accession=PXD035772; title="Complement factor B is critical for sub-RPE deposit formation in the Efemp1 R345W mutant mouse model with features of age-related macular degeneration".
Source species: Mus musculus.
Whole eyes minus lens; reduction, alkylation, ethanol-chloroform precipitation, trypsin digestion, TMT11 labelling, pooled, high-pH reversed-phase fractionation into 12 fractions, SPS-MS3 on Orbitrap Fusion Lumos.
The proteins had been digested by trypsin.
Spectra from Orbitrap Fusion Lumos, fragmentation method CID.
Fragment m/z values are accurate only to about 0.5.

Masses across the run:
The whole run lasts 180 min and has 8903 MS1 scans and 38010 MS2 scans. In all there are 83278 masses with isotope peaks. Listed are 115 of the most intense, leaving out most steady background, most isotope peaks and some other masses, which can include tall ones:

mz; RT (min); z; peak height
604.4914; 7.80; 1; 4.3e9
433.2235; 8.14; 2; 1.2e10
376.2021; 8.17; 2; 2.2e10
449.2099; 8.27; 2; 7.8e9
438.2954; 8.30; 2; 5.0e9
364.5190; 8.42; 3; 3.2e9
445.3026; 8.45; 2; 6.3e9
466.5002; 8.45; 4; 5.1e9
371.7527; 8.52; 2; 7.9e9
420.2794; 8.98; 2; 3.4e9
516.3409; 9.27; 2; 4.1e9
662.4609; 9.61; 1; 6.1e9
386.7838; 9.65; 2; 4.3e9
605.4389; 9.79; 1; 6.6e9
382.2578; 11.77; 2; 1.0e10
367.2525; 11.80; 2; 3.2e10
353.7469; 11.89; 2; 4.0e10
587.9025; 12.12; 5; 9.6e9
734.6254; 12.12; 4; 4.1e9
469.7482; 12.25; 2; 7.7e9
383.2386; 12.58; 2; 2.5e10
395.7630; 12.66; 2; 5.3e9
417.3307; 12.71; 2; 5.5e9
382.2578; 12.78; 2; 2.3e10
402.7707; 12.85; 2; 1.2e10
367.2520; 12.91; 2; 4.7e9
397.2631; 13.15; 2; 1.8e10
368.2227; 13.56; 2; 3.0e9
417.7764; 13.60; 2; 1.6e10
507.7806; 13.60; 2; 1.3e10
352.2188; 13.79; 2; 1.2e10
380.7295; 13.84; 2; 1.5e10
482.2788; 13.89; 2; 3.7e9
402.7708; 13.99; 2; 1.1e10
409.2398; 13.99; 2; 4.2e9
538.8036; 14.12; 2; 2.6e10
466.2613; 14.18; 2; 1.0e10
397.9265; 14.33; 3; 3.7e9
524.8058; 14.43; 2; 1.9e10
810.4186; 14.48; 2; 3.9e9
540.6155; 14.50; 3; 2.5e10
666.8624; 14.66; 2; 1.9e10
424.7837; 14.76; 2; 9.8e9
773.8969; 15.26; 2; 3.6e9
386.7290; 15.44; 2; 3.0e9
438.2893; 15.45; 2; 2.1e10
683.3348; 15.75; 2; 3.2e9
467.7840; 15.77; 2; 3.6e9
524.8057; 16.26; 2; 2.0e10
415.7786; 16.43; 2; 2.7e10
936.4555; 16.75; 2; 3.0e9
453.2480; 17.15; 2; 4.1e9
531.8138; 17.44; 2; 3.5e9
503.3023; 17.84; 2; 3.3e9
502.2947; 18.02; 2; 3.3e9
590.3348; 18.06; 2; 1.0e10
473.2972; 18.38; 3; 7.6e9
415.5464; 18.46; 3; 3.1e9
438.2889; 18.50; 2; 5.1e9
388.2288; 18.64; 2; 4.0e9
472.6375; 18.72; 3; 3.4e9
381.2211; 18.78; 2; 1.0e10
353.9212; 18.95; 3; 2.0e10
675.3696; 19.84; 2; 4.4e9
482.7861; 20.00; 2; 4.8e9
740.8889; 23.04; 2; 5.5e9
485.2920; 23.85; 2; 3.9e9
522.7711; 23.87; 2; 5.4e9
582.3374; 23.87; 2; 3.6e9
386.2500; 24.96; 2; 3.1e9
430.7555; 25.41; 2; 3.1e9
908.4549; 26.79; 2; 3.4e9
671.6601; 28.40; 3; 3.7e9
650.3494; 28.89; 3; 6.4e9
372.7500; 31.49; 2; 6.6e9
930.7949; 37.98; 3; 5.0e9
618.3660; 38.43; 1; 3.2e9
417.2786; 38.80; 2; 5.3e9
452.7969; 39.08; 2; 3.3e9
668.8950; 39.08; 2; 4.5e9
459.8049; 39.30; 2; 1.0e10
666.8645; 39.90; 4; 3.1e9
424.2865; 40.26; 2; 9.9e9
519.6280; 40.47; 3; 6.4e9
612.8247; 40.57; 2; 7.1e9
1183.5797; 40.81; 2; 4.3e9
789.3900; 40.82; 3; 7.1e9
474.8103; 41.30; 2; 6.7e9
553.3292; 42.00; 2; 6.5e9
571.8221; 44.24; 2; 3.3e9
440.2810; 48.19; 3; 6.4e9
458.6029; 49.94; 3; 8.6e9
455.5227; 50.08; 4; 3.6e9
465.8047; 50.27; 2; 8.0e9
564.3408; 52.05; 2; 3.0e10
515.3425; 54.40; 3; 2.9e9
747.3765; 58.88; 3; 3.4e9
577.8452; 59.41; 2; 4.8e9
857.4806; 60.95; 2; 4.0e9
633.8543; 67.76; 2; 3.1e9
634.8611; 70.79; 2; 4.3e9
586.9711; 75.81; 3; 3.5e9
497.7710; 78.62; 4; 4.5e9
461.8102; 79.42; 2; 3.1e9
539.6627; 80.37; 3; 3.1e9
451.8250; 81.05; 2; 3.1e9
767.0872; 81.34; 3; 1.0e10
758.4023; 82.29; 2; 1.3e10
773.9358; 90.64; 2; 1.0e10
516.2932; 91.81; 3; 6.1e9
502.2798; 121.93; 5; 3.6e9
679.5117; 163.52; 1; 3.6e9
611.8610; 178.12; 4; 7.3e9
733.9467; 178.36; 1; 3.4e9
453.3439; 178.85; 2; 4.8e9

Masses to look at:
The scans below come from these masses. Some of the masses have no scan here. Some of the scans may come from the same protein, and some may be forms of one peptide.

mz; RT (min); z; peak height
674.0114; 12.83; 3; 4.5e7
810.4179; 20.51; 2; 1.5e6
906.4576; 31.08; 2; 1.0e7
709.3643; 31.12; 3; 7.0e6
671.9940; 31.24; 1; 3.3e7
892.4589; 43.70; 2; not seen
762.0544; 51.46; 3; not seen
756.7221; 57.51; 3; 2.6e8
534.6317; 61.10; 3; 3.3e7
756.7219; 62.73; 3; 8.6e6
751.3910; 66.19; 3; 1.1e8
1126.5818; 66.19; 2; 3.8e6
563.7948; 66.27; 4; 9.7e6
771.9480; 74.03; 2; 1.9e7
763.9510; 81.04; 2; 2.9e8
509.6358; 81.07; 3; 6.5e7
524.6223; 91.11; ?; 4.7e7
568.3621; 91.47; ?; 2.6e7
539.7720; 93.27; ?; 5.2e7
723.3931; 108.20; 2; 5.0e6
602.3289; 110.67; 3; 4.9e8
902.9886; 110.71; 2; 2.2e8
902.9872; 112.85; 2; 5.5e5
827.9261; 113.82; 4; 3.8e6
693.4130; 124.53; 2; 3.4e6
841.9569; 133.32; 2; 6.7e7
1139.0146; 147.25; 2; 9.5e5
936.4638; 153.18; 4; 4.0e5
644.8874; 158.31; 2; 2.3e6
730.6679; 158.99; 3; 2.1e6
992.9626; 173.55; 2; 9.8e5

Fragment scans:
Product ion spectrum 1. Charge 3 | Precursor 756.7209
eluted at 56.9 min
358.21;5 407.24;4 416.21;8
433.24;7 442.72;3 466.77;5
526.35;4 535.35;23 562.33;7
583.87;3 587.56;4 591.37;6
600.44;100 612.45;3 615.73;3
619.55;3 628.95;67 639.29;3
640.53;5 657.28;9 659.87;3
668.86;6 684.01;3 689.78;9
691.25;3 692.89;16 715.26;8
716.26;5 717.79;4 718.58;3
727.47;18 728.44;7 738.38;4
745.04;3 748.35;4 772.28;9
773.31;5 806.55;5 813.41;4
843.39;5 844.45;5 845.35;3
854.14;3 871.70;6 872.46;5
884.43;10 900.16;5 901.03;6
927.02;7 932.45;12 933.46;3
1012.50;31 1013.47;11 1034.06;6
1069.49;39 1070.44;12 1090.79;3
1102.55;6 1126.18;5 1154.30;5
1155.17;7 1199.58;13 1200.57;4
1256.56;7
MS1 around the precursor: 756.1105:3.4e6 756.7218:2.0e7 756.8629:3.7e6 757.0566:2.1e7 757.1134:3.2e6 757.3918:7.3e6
Leading candidate: [+229.1629]-GEPGSVGAQGPP[+15.9949]GPSGEEGK[+229.1629] (75%)
Fragment assignments: 600.44 -> y10^2; 628.95 -> y11^2; 1069.49 -> b10; 1012.50 -> b9; 535.35 -> b10^2; 692.89 -> y12^2; 1199.58 -> y10; 932.45 -> y7; 1070.44 -> b10 isotope; 1013.47 -> b9 isotope; 884.43 -> b8; 657.28 -> b5; 433.24 -> y2; 1256.56 -> y11; 562.33 -> y3; 927.02 -> y18^2; 1102.55 -> y9; 668.86 -> b13^2; 358.21 -> y1-H2O; 806.55 -> y15^2; 1200.57 -> y10 isotope; 748.35 -> y5; 813.41 -> b7; 738.38 -> b6-H2O; 933.46 -> y7 isotope; 639.29 -> b5-H2O; 583.87 -> b11^2; 691.25 -> y4

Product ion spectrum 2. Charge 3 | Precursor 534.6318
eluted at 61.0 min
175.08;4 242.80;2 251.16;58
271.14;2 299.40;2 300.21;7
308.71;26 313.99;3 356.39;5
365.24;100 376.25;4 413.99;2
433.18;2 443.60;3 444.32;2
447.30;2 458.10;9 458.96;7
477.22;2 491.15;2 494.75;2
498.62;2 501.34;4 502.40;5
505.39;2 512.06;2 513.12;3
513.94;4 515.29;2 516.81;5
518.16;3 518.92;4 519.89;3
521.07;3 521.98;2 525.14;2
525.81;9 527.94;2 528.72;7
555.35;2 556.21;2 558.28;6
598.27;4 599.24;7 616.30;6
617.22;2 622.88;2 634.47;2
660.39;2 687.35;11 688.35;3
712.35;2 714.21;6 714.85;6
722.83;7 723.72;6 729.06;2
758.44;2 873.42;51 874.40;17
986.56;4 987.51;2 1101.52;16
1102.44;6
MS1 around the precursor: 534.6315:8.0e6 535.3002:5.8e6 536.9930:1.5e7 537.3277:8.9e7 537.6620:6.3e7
Leading candidate: [+229.1629]-QTVEADIN[+0.9840]GLRR (99%)
Fragment assignments: 365.24 -> y6^2; 251.16 -> y4^2; 873.42 -> b6; 308.71 -> y5^2; 874.40 -> b6 isotope; 1101.52 -> b8; 687.35 -> b4; 458.10 -> y8^2; 599.24 -> y5-NH3; 616.30 -> y5; 1102.44 -> b8 isotope; 558.28 -> b3; 501.34 -> y4; 175.08 -> y1; 598.27 -> y5-H2O; 986.56 -> b7; 688.35 -> b4 isotope; 758.44 -> b5; 987.51 -> b7 isotope; 622.88 -> y11^2; 617.22 -> y5 isotope

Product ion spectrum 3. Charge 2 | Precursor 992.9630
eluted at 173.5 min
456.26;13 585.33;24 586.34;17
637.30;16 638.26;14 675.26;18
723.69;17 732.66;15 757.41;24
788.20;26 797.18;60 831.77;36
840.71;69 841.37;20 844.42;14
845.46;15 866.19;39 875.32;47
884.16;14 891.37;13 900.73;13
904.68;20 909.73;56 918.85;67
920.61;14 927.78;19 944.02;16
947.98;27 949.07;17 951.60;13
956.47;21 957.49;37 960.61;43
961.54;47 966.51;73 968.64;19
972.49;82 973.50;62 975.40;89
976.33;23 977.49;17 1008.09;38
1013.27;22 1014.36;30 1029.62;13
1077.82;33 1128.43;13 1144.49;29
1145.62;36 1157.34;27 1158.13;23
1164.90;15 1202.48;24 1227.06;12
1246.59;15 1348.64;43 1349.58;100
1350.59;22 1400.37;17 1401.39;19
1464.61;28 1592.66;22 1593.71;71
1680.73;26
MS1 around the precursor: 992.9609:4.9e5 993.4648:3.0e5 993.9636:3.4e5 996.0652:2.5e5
Leading candidate: [+229.1629]-LLEGDSQGDGFDESSSL (90%)
Fragment assignments: 972.49 -> b7; 973.50 -> b7 isotope; 1348.64 -> b11; 1144.49 -> b9; 585.33 -> b3; 757.41 -> b5; 1592.66 -> b13; 1013.27 -> y10; 956.47 -> y9; 841.37 -> y8; 1400.37 -> y14; 637.30 -> y6; 844.42 -> b6; 1029.62 -> b8; 456.26 -> b2

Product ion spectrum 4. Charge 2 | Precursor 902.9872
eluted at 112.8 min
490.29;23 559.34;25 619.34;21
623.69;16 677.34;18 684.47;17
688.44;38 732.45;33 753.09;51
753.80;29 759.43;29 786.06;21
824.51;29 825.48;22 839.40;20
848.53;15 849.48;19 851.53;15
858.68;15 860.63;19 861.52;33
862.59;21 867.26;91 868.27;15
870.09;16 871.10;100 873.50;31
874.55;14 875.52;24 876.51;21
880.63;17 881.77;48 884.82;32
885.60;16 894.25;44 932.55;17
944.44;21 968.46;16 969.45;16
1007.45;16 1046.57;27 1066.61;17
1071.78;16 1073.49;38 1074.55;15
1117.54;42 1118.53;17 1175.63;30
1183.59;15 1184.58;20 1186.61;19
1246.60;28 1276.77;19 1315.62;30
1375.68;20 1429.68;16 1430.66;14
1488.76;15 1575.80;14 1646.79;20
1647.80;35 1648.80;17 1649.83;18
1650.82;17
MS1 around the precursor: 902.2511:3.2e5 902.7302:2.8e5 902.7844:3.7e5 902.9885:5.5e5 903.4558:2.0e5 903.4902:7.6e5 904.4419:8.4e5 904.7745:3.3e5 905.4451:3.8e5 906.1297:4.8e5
Leading candidate: [+229.1629]-SLEEANAELENK[+229.1629] (99%)
Fragment assignments: 894.25 -> prec-H2O^2; 1117.54 -> y8; 688.44 -> b4 or y10^2; 1073.49 -> b8; 732.45 -> y4; 861.52 -> y5; 873.50 -> b6; 1315.62 -> b10; 759.43 -> b5; 1246.60 -> y9; 1046.57 -> y7; 559.34 -> b3; 490.29 -> y2; 619.34 -> y3; 862.59 -> y5 isotope; 944.44 -> b7; 1375.68 -> y10; 1186.61 -> b9; 1118.53 -> y8 isotope; 932.55 -> y6; 1429.68 -> b11; 1074.55 -> b8 isotope; 1488.76 -> y11; 874.55 -> b6 isotope; 1430.66 -> b11 isotope

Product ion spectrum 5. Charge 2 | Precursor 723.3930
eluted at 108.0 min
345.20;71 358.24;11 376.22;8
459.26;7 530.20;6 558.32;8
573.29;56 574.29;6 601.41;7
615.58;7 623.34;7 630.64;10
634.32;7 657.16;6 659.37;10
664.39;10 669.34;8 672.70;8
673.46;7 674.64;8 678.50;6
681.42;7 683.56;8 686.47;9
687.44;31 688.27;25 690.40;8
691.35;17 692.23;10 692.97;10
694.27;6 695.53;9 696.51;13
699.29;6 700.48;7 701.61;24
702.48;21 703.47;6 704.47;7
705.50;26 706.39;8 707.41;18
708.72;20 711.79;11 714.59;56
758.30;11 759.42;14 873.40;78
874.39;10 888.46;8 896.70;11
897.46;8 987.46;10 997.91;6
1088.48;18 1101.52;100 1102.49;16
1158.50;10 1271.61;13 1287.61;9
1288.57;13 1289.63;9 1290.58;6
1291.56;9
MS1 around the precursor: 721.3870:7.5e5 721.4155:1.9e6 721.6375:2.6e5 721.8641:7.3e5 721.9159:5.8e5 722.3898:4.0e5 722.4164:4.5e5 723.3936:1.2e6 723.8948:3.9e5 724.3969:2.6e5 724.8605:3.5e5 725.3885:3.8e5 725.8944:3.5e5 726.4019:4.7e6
Against scan 2, the neutral mass is about 156.10 Da lighter. Shared peaks include scan 2's b3, b4, b5, b6 and b8. Moved by the same mass: scan 2's y4 to 345.20 (y3 here).
Leading candidate: [+229.1629]-QTVEADIN[+0.9840]GLR (99%)
Fragment assignments: 1101.52 -> b8; 873.40 -> b6; 345.20 -> y3; 573.29 -> y5; 714.59 -> prec-H2O^2; 687.44 -> b4; 1088.48 -> y10; 1102.49 -> b8 isotope; 759.42 -> y7; 1271.61 -> b10; 358.24 -> b1; 758.30 -> b5; 874.39 -> b6 isotope; 1158.50 -> b9; 987.46 -> y9; 659.37 -> a4; 888.46 -> y8; 669.34 -> b4-H2O; 558.32 -> b3; 459.26 -> b2; 530.20 -> a3; 574.29 -> y5 isotope

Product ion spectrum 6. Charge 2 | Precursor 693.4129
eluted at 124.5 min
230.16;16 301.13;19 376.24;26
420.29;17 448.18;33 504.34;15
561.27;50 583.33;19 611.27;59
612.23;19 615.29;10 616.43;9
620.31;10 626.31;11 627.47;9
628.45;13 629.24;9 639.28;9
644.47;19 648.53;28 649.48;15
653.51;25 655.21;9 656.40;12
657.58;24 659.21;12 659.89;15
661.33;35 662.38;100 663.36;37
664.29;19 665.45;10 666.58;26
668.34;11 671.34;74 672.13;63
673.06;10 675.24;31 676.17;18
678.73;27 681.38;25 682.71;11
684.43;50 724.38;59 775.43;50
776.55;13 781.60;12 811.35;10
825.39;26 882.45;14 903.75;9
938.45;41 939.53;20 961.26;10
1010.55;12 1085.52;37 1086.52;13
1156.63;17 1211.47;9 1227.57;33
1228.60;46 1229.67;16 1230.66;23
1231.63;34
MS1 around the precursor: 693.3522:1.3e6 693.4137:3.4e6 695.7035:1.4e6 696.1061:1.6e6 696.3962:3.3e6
Leading candidate: [+229.1629]-AFYITGGAK[+229.1629] (99%)
Fragment assignments: 662.38 -> y5; 611.27 -> b3; 724.38 -> b4; 561.27 -> y4; 684.43 -> prec-H2O^2; 775.43 -> y6; 938.45 -> y7; 1085.52 -> y8; 663.36 -> y5 isotope; 448.18 -> b2; 376.24 -> y1; 825.39 -> b5; 612.23 -> b3 isotope; 583.33 -> a3; 301.13 -> b1; 420.29 -> a2; 504.34 -> y3; 882.45 -> b6; 1086.52 -> y8 isotope; 776.55 -> y6 isotope; 1010.55 -> b8

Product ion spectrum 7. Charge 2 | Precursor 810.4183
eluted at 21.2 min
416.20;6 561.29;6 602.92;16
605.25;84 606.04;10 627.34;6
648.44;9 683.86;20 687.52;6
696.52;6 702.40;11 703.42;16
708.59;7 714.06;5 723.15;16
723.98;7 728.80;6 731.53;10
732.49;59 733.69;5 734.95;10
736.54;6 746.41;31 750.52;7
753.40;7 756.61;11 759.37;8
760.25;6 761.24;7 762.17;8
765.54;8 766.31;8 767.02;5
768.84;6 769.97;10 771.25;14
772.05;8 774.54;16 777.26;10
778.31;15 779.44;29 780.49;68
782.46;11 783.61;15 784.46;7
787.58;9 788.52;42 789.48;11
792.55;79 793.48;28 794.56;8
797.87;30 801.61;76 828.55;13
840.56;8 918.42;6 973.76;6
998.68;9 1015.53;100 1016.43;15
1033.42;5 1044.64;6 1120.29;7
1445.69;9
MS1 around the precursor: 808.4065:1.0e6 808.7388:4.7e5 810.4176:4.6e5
Leading candidate: [+229.1629]-GETGLRGDTGNTGR (90%)
Fragment assignments: 1015.53 -> b8; 605.25 -> y6; 801.61 -> prec-H2O^2; 602.92 -> y12^2; 1016.43 -> b8 isotope; 702.40 -> y7-H2O; 777.26 -> y8; 1445.69 -> b13; 759.37 -> y8-H2O; 687.52 -> b5; 416.20 -> b2

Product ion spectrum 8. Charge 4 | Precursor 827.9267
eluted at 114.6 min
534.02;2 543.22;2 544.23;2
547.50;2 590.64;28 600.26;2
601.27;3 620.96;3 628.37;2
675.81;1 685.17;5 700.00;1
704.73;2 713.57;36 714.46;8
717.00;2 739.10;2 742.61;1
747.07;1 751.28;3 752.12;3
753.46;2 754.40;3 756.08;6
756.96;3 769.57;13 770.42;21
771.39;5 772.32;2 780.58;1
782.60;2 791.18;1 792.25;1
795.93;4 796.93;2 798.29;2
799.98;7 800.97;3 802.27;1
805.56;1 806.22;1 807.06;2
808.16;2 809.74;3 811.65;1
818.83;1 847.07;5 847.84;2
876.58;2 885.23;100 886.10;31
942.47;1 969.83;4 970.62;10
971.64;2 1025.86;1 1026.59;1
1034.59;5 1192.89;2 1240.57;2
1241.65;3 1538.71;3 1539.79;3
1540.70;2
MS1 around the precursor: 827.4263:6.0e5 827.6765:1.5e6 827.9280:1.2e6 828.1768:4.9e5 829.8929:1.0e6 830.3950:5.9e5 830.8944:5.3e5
Leading candidate: not identified

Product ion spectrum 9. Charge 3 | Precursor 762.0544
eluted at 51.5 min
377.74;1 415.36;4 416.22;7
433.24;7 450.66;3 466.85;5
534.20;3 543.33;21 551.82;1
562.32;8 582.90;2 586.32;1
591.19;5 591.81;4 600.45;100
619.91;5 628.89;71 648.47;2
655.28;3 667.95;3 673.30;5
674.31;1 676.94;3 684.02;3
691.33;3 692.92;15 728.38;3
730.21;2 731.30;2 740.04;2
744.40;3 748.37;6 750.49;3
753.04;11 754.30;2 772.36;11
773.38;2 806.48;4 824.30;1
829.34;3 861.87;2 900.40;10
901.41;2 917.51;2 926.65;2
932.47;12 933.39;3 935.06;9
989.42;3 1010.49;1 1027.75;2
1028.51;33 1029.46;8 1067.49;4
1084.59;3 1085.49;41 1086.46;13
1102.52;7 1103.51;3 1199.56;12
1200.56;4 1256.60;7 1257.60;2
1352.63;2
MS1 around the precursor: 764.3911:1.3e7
Leading candidate: no reliable match

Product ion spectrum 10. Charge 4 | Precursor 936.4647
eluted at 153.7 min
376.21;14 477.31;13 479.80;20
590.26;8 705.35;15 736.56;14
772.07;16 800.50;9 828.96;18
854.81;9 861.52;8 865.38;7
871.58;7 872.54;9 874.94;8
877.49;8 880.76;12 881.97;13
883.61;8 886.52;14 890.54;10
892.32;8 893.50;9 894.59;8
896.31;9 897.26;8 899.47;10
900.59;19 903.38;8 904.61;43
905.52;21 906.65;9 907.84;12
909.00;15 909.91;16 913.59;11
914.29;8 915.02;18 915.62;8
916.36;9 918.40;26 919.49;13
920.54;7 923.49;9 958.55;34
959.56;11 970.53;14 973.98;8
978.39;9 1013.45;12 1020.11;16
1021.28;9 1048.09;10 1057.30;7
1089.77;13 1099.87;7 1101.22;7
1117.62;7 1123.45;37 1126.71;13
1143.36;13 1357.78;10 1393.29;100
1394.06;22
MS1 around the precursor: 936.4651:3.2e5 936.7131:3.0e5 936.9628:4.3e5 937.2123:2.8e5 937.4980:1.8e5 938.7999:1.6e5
Leading candidate: [+229.1629]-NHEEELQSFQAGGPGEVNVEM[+15.9949]DAAPGVDLTK[+229.1629] (99%)
Fragment assignments: 1393.29 -> b24^2; 958.55 -> y7; 479.80 -> y7^2; 828.96 -> b13^2; 1020.11 -> b17^2; 772.07 -> b11^2; 705.35 -> y4; 970.53 -> b16^2; 736.56 -> b10^2; 376.21 -> y1; 477.31 -> y2; 1126.71 -> b19^2; 959.56 -> y7 isotope; 1357.78 -> b23^2; 800.50 -> b12^2; 861.52 -> y6; 590.26 -> y3; 877.49 -> b14^2; 1117.62 -> b19-H2O^2; 1101.22 -> y20^2

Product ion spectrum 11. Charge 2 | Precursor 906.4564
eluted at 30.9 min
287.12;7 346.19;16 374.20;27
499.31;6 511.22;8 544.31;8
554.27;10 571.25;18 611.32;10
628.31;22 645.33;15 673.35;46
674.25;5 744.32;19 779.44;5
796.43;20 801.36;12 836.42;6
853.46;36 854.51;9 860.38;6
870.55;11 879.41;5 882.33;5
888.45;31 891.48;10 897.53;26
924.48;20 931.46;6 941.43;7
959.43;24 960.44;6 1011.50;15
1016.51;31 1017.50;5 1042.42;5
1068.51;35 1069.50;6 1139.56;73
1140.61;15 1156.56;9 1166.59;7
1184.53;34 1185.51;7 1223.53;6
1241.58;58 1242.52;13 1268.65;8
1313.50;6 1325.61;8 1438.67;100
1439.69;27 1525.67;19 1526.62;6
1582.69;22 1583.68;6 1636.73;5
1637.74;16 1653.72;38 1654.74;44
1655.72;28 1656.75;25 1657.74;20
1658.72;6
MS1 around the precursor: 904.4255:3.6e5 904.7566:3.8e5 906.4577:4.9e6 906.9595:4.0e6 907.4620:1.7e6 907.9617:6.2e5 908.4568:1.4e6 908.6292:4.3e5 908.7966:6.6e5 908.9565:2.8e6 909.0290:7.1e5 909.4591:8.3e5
Leading candidate: [+229.1629]-GSP[+15.9949]GEAGSAGPAGP[+15.9949]P[+15.9949]GLR (75%)
Fragment assignments: 1438.67 -> y16; 1139.56 -> y13; 1241.58 -> b13; 673.35 -> b5; 853.46 -> y9; 1068.51 -> y12; 1184.53 -> b12; 888.45 -> b8; 1016.51 -> b10; 1439.69 -> y16 isotope; 374.20 -> b2; 897.53 -> prec-H2O^2; 959.43 -> b9; 628.31 -> y6; 796.43 -> y8; 924.48 -> y10; 744.32 -> b6; 1525.67 -> y17; 571.25 -> y5; 1637.74 -> b17; 346.19 -> a2; 645.33 -> a5; 1011.50 -> y11; 1140.61 -> y13 isotope; 1242.52 -> b13 isotope; 801.36 -> b7; 611.32 -> y6-NH3; 554.27 -> y5-NH3; 854.51 -> y9 isotope; 1156.56 -> a12; 1268.65 -> y14; 1325.61 -> y15; 544.31 -> b4; 1166.59 -> b12-H2O; 1185.51 -> b12 isotope; 941.43 -> b9-H2O; 287.12 -> b1; 931.46 -> a9; 836.42 -> y9-NH3; 860.38 -> a8; 1069.50 -> y12 isotope; 1223.53 -> b13-H2O; 1526.62 -> y17 isotope; 960.44 -> b9 isotope; 779.44 -> y8-NH3; 674.25 -> b5 isotope; 1017.50 -> b10 isotope

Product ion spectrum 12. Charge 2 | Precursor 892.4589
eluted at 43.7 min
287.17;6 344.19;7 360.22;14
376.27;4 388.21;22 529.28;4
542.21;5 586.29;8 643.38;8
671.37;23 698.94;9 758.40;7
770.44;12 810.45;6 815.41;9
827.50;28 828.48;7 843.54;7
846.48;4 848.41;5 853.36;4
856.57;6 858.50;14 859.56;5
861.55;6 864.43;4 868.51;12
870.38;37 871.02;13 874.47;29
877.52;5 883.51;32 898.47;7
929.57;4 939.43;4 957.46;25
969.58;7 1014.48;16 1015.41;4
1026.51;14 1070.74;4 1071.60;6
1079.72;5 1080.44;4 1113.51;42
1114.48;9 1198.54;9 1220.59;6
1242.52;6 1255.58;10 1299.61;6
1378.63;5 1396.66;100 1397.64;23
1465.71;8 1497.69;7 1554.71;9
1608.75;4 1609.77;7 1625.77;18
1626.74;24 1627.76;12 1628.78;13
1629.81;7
Leading candidate: [+229.1629]-GTPGESGAAGPSGPIGSR (99%)
Fragment assignments: 1396.66 -> y16; 1113.51 -> y13; 883.51 -> prec-H2O^2; 827.50 -> y9; 957.46 -> b9; 671.37 -> b5; 1397.64 -> y16 isotope; 388.21 -> b2; 1014.48 -> b10; 360.22 -> a2; 1026.51 -> y12; 858.50 -> a8; 770.44 -> y8; 868.51 -> b8-H2O; 1255.58 -> b13; 1114.48 -> y13 isotope; 1198.54 -> b12; 815.41 -> b7; 698.94 -> y16^2; 586.29 -> y6; 643.38 -> a5; 1465.71 -> b15; 898.47 -> y10; 828.48 -> y9 isotope; 969.58 -> y11; 1497.69 -> y17; 1609.77 -> b17; 758.40 -> b6; 1299.61 -> y15; 1242.52 -> y14; 287.17 -> b1; 810.45 -> y9-NH3; 542.21 -> b4; 1378.63 -> y16-H2O; 939.43 -> b9-H2O; 529.28 -> y5; 1015.41 -> b10 isotope

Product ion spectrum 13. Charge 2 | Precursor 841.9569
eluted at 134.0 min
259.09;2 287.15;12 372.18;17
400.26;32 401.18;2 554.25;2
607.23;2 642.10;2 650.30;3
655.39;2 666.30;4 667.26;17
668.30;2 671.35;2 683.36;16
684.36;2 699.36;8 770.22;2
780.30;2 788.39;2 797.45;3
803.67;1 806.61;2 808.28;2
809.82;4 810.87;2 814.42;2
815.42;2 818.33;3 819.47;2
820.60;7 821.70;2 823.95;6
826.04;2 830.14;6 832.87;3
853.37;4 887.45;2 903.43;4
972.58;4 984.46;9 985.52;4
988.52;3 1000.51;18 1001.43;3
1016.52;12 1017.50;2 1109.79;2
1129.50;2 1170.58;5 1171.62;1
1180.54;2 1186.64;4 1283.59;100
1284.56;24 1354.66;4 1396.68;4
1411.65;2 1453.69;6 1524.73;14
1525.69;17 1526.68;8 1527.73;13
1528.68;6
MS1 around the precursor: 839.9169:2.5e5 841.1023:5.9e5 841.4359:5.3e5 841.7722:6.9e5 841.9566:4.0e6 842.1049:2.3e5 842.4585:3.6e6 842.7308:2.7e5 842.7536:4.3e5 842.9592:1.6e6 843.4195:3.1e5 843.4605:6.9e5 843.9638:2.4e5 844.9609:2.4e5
Leading candidate: no peptide assigned

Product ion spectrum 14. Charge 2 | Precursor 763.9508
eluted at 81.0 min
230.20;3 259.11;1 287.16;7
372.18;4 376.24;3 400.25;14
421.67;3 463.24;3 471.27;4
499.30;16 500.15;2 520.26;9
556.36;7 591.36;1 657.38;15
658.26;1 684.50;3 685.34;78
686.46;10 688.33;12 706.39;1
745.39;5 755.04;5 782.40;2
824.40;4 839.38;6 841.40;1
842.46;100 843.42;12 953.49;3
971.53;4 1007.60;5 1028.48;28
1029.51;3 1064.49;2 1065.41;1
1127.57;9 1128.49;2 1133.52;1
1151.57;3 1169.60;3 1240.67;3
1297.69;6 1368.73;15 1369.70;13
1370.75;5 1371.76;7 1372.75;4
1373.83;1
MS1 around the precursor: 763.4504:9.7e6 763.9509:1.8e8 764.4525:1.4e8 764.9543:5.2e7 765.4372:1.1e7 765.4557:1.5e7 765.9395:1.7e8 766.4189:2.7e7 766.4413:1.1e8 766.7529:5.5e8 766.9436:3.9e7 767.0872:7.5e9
Leading candidate: [+229.1629]-GLVGEPGPAGSK[+229.1629] (99%)
Fragment assignments: 842.46 -> y7; 685.34 -> b5; 1028.48 -> y9; 499.30 -> b3; 657.38 -> a5; 400.25 -> b2; 843.42 -> y7 isotope; 688.33 -> y5; 686.46 -> b5 isotope; 1127.57 -> y10; 520.26 -> y3; 556.36 -> b4; 287.16 -> b1; 839.38 -> b7; 745.39 -> y6; 755.04 -> prec-H2O^2; 1007.60 -> b9; 971.53 -> y8; 372.18 -> a2; 471.27 -> a3; 824.40 -> y7-H2O; 463.24 -> y2; 953.49 -> y8-H2O; 421.67 -> y7^2; 1151.57 -> b11; 1029.51 -> y9 isotope; 1240.67 -> y11; 376.24 -> y1; 1064.49 -> b10; 782.40 -> b6; 1128.49 -> y10 isotope; 500.15 -> b3 isotope; 259.11 -> a1; 591.36 -> y4; 1133.52 -> b11-H2O; 1065.41 -> b10 isotope

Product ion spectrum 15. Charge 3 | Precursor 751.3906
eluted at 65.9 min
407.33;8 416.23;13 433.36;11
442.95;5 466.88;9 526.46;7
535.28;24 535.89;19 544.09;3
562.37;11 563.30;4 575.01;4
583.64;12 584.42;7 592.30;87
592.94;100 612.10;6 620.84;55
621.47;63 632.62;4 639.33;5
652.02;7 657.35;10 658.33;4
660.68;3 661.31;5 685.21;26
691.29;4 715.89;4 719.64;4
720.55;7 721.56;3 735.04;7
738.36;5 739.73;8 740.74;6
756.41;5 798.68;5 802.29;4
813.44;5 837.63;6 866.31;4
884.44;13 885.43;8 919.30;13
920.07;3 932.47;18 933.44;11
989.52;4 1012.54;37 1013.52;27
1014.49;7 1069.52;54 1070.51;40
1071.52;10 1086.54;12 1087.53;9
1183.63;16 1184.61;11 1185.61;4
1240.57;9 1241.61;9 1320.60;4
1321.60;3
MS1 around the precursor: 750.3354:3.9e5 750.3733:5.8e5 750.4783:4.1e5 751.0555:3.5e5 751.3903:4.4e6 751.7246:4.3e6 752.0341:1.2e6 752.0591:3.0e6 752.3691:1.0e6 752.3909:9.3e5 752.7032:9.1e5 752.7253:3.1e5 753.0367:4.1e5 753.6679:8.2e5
Leading candidate: [+229.1629]-GEPGSVGAQGPPGPSGEEGK[+229.1629] (99%)
Fragment assignments: 592.30 -> y10^2; 620.84 -> y11^2; 1069.52 -> b10; 1070.51 -> b10 isotope; 1012.54 -> b9; 1013.52 -> b9 isotope; 685.21 -> y12^2; 535.28 -> b10^2; 932.47 -> y7; 1183.63 -> y10; 416.23 -> b2; 919.30 -> y18^2; 884.44 -> b8; 1086.54 -> y9; 933.44 -> y7 isotope; 562.37 -> y3; 433.36 -> y2; 1184.61 -> y10 isotope; 657.35 -> b5; 1087.53 -> y9 isotope; 1240.57 -> y11; 466.88 -> y7^2; 885.43 -> b8 isotope; 720.55 -> y13^2; 738.36 -> b6-H2O; 639.33 -> b5-H2O; 756.41 -> b6; 813.44 -> b7; 563.30 -> y3 isotope; 1320.60 -> b13; 989.52 -> y8; 691.29 -> y4; 658.33 -> b5 isotope; 1321.60 -> b13 isotope

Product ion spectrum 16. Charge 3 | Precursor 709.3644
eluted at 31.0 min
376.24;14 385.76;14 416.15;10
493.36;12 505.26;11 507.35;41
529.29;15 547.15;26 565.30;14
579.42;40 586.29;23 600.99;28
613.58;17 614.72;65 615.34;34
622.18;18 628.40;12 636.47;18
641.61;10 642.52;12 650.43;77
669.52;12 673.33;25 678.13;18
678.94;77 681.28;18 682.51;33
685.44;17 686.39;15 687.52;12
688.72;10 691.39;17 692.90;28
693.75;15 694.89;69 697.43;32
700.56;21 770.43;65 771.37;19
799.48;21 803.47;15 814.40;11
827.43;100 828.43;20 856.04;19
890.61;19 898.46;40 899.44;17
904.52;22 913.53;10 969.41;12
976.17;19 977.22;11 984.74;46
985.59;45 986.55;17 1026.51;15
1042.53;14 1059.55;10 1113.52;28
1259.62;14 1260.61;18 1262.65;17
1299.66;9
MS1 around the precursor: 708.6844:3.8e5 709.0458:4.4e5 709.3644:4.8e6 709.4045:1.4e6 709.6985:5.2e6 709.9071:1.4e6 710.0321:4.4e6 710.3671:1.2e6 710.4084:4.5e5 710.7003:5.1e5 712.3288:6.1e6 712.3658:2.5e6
Relative to scan 12, this peptide measures about 342.17 Da heavier. Shared peaks include that scan's y5, y6, y8, y10, y11, y12 and y13.
Leading candidate: [+229.1629]-GERGTPGESGAAGPSGPIGSR (99%)
Fragment assignments: 827.43 -> y9 or b6; 678.94 -> b13^2; 650.43 -> y15^2 or b12^2; 614.72 -> b11^2; 770.43 -> y8; 507.35 -> b8^2; 898.46 -> y10; 579.42 -> b10^2; 1113.52 -> y13; 673.33 -> y7; 586.29 -> y6; 904.52 -> b18^2; 799.48 -> b16^2 or a6; 771.37 -> y8 isotope; 856.04 -> y19^2; 899.44 -> y10 isotope; 1026.51 -> y12; 529.29 -> y5; 385.76 -> y8^2; 969.41 -> y11; 416.15 -> b2; 1299.66 -> b12 or y15

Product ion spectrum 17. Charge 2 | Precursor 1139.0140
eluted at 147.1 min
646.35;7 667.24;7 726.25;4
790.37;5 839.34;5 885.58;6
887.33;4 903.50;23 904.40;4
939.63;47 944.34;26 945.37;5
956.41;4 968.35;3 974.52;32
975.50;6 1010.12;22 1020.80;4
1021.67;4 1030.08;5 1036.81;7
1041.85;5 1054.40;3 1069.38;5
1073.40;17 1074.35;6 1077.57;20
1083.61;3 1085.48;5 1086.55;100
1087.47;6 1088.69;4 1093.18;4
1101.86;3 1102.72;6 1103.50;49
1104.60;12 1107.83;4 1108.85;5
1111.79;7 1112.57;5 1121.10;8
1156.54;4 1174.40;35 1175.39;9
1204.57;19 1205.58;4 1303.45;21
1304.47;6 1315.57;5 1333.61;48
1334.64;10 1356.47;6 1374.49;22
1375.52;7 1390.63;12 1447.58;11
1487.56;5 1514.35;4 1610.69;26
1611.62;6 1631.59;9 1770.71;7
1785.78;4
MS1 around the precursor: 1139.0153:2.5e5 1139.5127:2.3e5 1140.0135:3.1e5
Leading candidate: [+229.1629]-SSLEGSLAETEGGYC[+57.0215]C[+57.0215]QLS (99%)
Fragment assignments: 1103.50 -> b9; 1333.61 -> b11; 1174.40 -> y10; 974.52 -> b8; 944.34 -> y8; 1610.69 -> b14; 903.50 -> b7; 1374.49 -> y12; 1303.45 -> y11; 1204.57 -> b10; 1073.40 -> y9; 1104.60 -> b9 isotope; 1390.63 -> b12; 1447.58 -> b13; 1334.64 -> b11 isotope; 1631.59 -> y15; 1175.39 -> y10 isotope; 667.24 -> y5; 1375.52 -> y12 isotope; 1770.71 -> b15; 646.35 -> b4; 1304.47 -> y11 isotope; 885.58 -> b7-H2O; 1356.47 -> y12-H2O; 975.50 -> b8 isotope; 1074.35 -> y9 isotope; 1611.62 -> b14 isotope; 790.37 -> b6; 1487.56 -> y13; 1315.57 -> b11-H2O; 945.37 -> y8 isotope; 1085.48 -> b9-H2O; 887.33 -> y7; 1205.58 -> b10 isotope; 904.40 -> b7 isotope; 956.41 -> b8-H2O; 1156.54 -> y10-H2O

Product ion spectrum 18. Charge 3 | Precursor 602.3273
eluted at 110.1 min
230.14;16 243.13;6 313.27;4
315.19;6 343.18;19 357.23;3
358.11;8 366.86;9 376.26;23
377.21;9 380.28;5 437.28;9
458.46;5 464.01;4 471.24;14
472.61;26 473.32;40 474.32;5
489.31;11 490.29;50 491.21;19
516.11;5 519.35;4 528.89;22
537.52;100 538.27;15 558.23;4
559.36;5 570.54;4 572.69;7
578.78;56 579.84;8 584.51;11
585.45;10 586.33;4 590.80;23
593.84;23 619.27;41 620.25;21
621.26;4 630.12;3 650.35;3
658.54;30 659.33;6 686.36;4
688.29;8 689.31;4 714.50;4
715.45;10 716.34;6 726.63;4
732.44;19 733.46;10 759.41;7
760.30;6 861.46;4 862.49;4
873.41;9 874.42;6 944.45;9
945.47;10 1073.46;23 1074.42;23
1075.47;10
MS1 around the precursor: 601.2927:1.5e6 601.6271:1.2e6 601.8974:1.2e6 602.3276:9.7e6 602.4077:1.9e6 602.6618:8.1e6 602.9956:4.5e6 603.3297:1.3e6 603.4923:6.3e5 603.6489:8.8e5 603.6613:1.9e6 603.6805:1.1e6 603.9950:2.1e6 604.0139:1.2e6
The same neutral mass as scan 4, at another charge, but 3 min earlier. The peaks in common include scan 4's b5, b6, b7, b8, y2, y3, y4 and y5.
Leading candidate: [+229.1629]-SLEEANAELENK[+229.1629] (99%)
Fragment assignments: 537.52 -> b8^2; 490.29 -> y2; 619.27 -> y3; 658.54 -> b10^2; 472.61 -> b7^2; 593.84 -> b9^2; 1073.46 -> b8; 376.26 -> y1; 620.25 -> y3 isotope; 732.44 -> y4; 491.21 -> y2 isotope; 715.45 -> b11^2 or y4-NH3; 733.46 -> y4 isotope; 437.28 -> b6^2; 366.86 -> y4^2; 873.41 -> b6; 944.45 -> b7; 759.41 -> b5; 861.46 -> y5; 714.50 -> y4-H2O

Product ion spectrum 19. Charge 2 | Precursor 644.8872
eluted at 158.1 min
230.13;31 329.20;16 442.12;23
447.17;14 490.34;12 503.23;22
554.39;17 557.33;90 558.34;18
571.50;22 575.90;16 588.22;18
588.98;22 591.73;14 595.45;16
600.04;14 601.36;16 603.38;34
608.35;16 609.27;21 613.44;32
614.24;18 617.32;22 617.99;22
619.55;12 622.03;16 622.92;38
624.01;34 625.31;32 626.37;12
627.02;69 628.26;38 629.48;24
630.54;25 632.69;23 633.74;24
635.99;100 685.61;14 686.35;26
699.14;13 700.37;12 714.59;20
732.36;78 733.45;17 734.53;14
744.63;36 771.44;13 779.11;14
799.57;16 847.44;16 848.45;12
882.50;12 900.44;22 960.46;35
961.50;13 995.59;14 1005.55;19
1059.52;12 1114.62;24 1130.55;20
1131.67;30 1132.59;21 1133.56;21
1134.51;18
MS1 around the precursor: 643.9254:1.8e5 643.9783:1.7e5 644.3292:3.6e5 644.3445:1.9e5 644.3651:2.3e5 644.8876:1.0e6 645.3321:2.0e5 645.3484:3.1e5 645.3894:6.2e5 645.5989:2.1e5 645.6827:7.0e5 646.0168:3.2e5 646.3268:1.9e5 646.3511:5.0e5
Leading candidate: [+229.1629]-VLDELTLTR (99%)
Fragment assignments: 635.99 -> prec-H2O^2; 557.33 -> b3; 732.36 -> y6; 960.46 -> y8; 603.38 -> y5; 686.35 -> b4; 1114.62 -> b8; 900.44 -> b6; 558.34 -> b3 isotope; 733.45 -> y6 isotope; 799.57 -> b5; 847.44 -> y7; 329.20 -> b1; 995.59 -> b7-H2O; 771.44 -> a5; 961.50 -> y8 isotope; 882.50 -> b6-H2O; 490.34 -> y4

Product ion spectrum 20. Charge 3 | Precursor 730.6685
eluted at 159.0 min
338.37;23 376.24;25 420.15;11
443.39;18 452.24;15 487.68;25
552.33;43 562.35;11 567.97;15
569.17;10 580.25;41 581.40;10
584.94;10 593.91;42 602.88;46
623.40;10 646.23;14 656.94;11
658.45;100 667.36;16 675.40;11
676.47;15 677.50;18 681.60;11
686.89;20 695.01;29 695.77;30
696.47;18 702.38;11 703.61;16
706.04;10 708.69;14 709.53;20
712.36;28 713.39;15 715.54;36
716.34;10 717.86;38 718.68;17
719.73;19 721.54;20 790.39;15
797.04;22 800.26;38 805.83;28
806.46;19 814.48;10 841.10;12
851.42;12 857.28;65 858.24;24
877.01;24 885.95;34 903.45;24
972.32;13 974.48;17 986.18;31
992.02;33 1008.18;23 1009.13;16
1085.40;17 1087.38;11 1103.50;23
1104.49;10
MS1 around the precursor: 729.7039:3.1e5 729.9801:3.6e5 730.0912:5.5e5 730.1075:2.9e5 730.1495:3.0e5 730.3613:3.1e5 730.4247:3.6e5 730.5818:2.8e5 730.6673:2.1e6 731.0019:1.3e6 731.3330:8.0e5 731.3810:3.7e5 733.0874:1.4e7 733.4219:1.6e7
Compared with scan 17, this peptide measures about 87.03 Da lighter. The peaks in common include scan 17's b4, b6, b7, b8 and b9. Moved by the same mass: that scan's y5 to 580.25 (y4 here), y7 to 800.26 (y6 here), y8 to 857.28 (y7 here), y9 to 986.18 (y8 here), y10 to 1087.38 (y9 here).
Leading candidate: [+229.1629]-SSLEGSLAETEGGYC[+57.0215]C[+57.0215]QL (99%)
Fragment assignments: 658.45 -> b11-H2O^2; 857.28 -> y7; 602.88 -> b10^2; 552.33 -> b9^2; 593.91 -> b10-H2O^2; 580.25 -> y4; 800.26 -> y6; 715.54 -> b13-H2O^2; 885.95 -> b15^2; 986.18 -> y8; 695.77 -> b12^2; 805.83 -> b14^2; 376.24 -> a2; 858.24 -> y7 isotope; 903.45 -> b7; 877.01 -> b15-H2O^2; 1103.50 -> b9; 797.04 -> b14-H2O^2; 974.48 -> b8; 667.36 -> b11^2; 790.39 -> b6; 646.23 -> b4; 1087.38 -> y9; 420.15 -> y3; 1104.49 -> b9 isotope; 581.40 -> y4 isotope

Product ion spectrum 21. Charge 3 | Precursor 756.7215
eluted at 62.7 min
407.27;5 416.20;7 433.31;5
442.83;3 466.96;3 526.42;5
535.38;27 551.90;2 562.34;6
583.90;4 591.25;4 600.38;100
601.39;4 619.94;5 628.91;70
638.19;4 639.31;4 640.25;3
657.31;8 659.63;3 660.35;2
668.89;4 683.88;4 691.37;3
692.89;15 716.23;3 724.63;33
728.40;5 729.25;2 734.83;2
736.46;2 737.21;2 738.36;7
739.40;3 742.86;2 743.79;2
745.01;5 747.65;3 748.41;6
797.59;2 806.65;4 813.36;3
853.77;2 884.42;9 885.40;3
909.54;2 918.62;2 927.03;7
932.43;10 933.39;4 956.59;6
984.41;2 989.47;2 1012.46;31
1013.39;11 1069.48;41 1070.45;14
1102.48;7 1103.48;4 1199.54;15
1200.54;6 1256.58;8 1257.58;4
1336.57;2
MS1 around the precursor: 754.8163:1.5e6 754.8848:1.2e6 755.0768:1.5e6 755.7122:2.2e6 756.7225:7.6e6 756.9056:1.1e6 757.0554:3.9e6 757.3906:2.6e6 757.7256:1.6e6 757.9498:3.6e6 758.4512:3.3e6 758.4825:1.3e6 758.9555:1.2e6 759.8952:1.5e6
Against scan 15, the neutral mass is about 15.99 Da heavier. Shared peaks include scan 15's b9, b10, b10^2, y2, y3, y4, y7 and y8. Moved by the same mass, divided by the ion's charge: scan 15's b13 to 1336.57, y9 to 1102.48, y10 to 1199.54, y10^2 to 600.38, y11 to 1256.58.
Leading candidate: [+229.1629]-GEPGSVGAQGPP[+15.9949]GPSGEEGK[+229.1629] (90%)
Fragment assignments: 600.38 -> y10^2; 628.91 -> y11^2; 1069.48 -> b10; 1012.46 -> b9; 535.38 -> b10^2; 692.89 -> y12^2; 1199.54 -> y10; 1070.45 -> b10 isotope; 1013.39 -> b9 isotope; 932.43 -> y7; 884.42 -> b8; 1256.58 -> y11; 657.31 -> b5; 927.03 -> y18^2; 1102.48 -> y9; 738.36 -> b6-H2O; 562.34 -> y3; 1200.54 -> y10 isotope; 433.31 -> y2; 1257.58 -> y11 isotope; 583.90 -> b11^2; 639.31 -> b5-H2O; 933.39 -> y7 isotope; 1103.48 -> y9 isotope; 668.89 -> b13^2; 885.40 -> b8 isotope; 813.36 -> b7; 739.40 -> b6-H2O isotope; 691.37 -> y4; 989.47 -> y8; 1336.57 -> b13

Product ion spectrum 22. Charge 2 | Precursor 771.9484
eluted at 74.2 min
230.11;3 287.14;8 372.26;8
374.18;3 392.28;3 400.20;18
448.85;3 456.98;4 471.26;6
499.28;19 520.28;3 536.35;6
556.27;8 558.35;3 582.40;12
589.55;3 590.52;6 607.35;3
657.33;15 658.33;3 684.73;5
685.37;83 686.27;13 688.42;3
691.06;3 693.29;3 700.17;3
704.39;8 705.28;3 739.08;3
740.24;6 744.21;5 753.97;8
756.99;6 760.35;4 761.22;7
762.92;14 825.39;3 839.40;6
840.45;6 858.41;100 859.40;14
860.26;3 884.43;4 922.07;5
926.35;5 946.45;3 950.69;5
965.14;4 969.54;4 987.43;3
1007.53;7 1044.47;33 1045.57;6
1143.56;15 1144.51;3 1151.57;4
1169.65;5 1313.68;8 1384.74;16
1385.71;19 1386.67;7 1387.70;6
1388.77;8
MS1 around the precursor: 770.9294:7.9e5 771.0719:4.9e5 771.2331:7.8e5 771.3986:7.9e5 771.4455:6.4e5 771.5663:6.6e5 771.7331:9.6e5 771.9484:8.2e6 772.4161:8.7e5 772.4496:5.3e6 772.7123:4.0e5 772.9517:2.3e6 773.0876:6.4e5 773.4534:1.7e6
Leading candidate: no peptide assigned

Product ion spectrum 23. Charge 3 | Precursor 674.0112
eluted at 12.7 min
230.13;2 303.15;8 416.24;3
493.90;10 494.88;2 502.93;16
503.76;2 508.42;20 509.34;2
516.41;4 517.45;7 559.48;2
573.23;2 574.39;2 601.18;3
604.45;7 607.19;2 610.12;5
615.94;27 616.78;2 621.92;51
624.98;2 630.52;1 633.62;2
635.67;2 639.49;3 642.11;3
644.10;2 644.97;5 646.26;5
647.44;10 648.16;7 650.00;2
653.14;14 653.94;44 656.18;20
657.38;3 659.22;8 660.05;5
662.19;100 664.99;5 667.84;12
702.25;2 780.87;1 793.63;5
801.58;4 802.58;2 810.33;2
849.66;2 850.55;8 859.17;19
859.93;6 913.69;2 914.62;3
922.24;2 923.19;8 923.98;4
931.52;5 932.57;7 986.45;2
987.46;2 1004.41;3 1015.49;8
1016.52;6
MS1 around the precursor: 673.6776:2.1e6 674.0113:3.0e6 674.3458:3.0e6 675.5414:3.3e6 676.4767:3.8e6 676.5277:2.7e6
Leading candidate: [+229.1629]-GETGLRGDTGNTGRDGAR at M+1 (80%)
Fragment assignments: 615.94 -> b17^3; 508.42 -> b8^2; 859.17 -> b15^2; 502.93 -> y10^2; 667.84 -> prec-H2O^3; 493.90 -> y10-H2O^2; 1015.49 -> b8; 923.19 -> b17^2; 303.15 -> y3; 517.45 -> b3; 1016.52 -> b8 isotope; 801.58 -> b14^2; 416.24 -> b2; 1004.41 -> y10

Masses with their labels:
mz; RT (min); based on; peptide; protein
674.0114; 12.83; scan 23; [+229.1629]-GETGLRGDTGNTGRDGAR at M+1 (uncertain); Col1a2, if the peptide is right
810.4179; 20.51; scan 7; [+229.1629]-GETGLRGDTGNTGR; Col1a2
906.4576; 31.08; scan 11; [+229.1629]-GSP[+15.9949]GEAGSAGPAGP[+15.9949]P[+15.9949]GLR (uncertain); Col1a2, if the peptide is right
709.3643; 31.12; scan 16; [+229.1629]-GERGTPGESGAAGPSGPIGSR; Col1a2
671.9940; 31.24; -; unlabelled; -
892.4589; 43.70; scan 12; [+229.1629]-GTPGESGAAGPSGPIGSR; Col1a2
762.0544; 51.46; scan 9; unlabelled; -
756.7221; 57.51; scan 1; [+229.1629]-GEPGSVGAQGPP[+15.9949]GPSGEEGK[+229.1629] (uncertain); Col1a2, if the peptide is right
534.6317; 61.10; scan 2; [+229.1629]-QTVEADIN[+0.9840]GLRR; Krt12 (or a close relative)
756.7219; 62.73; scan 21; [+229.1629]-GEPGSVGAQGPP[+15.9949]GPSGEEGK[+229.1629]; Col1a2
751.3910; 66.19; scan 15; [+229.1629]-GEPGSVGAQGPPGPSGEEGK[+229.1629]; Col1a2
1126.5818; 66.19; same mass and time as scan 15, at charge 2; [+229.1629]-GEPGSVGAQGPPGPSGEEGK[+229.1629]; Col1a2
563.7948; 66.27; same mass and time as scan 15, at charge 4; [+229.1629]-GEPGSVGAQGPPGPSGEEGK[+229.1629]; Col1a2
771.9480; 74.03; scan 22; unlabelled; -
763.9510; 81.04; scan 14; [+229.1629]-GLVGEPGPAGSK[+229.1629]; Col1a2
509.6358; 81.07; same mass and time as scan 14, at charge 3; [+229.1629]-GLVGEPGPAGSK[+229.1629]; Col1a2
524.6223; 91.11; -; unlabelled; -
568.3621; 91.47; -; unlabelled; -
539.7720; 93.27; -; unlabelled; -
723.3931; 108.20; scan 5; [+229.1629]-QTVEADIN[+0.9840]GLR; Krt12 (or a close relative)
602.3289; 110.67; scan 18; [+229.1629]-SLEEANAELENK[+229.1629]; Krt12 (or a close relative)
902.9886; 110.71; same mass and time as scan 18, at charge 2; [+229.1629]-SLEEANAELENK[+229.1629]; Krt12 (or a close relative)
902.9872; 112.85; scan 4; [+229.1629]-SLEEANAELENK[+229.1629]; Krt12 (or a close relative)
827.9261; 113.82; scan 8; unlabelled; -
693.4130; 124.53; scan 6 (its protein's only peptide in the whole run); [+229.1629]-AFYITGGAK[+229.1629]; Arsg (rests on one peptide)
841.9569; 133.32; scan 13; unlabelled; -
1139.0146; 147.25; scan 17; [+229.1629]-SSLEGSLAETEGGYC[+57.0215]C[+57.0215]QLS; Krt12 (or a close relative)
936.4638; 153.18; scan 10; [+229.1629]-NHEEELQSFQAGGPGEVNVEM[+15.9949]DAAPGVDLTK[+229.1629]; Krt12 (or a close relative)
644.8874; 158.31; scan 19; [+229.1629]-VLDELTLTR; Krt12 (or a close relative)
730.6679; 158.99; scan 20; [+229.1629]-SSLEGSLAETEGGYC[+57.0215]C[+57.0215]QL; Krt12 (or a close relative)
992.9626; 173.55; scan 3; [+229.1629]-LLEGDSQGDGFDESSSL; Krt12 (or a close relative)

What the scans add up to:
- Scans 2, 3, 4, 5, 10, 17, 18, 19 and 20: 8 peptides of Keratin, type I cytoskeletal 12 (Krt12, Q64291). These scans cover residues 139-150, 219-239, 259-289, 360-378 and 425-441 of its 487 residues.
- Scans 7, 12, 14, 15, 16 and 21: 5 peptides of Collagen alpha-2(I) chain (Col1a2, Q01149). These scans cover residues 349-360, 367-386, 595-615 and 664-677 of its 1372 residues. Scans 1, 11 and 23 may belong here too.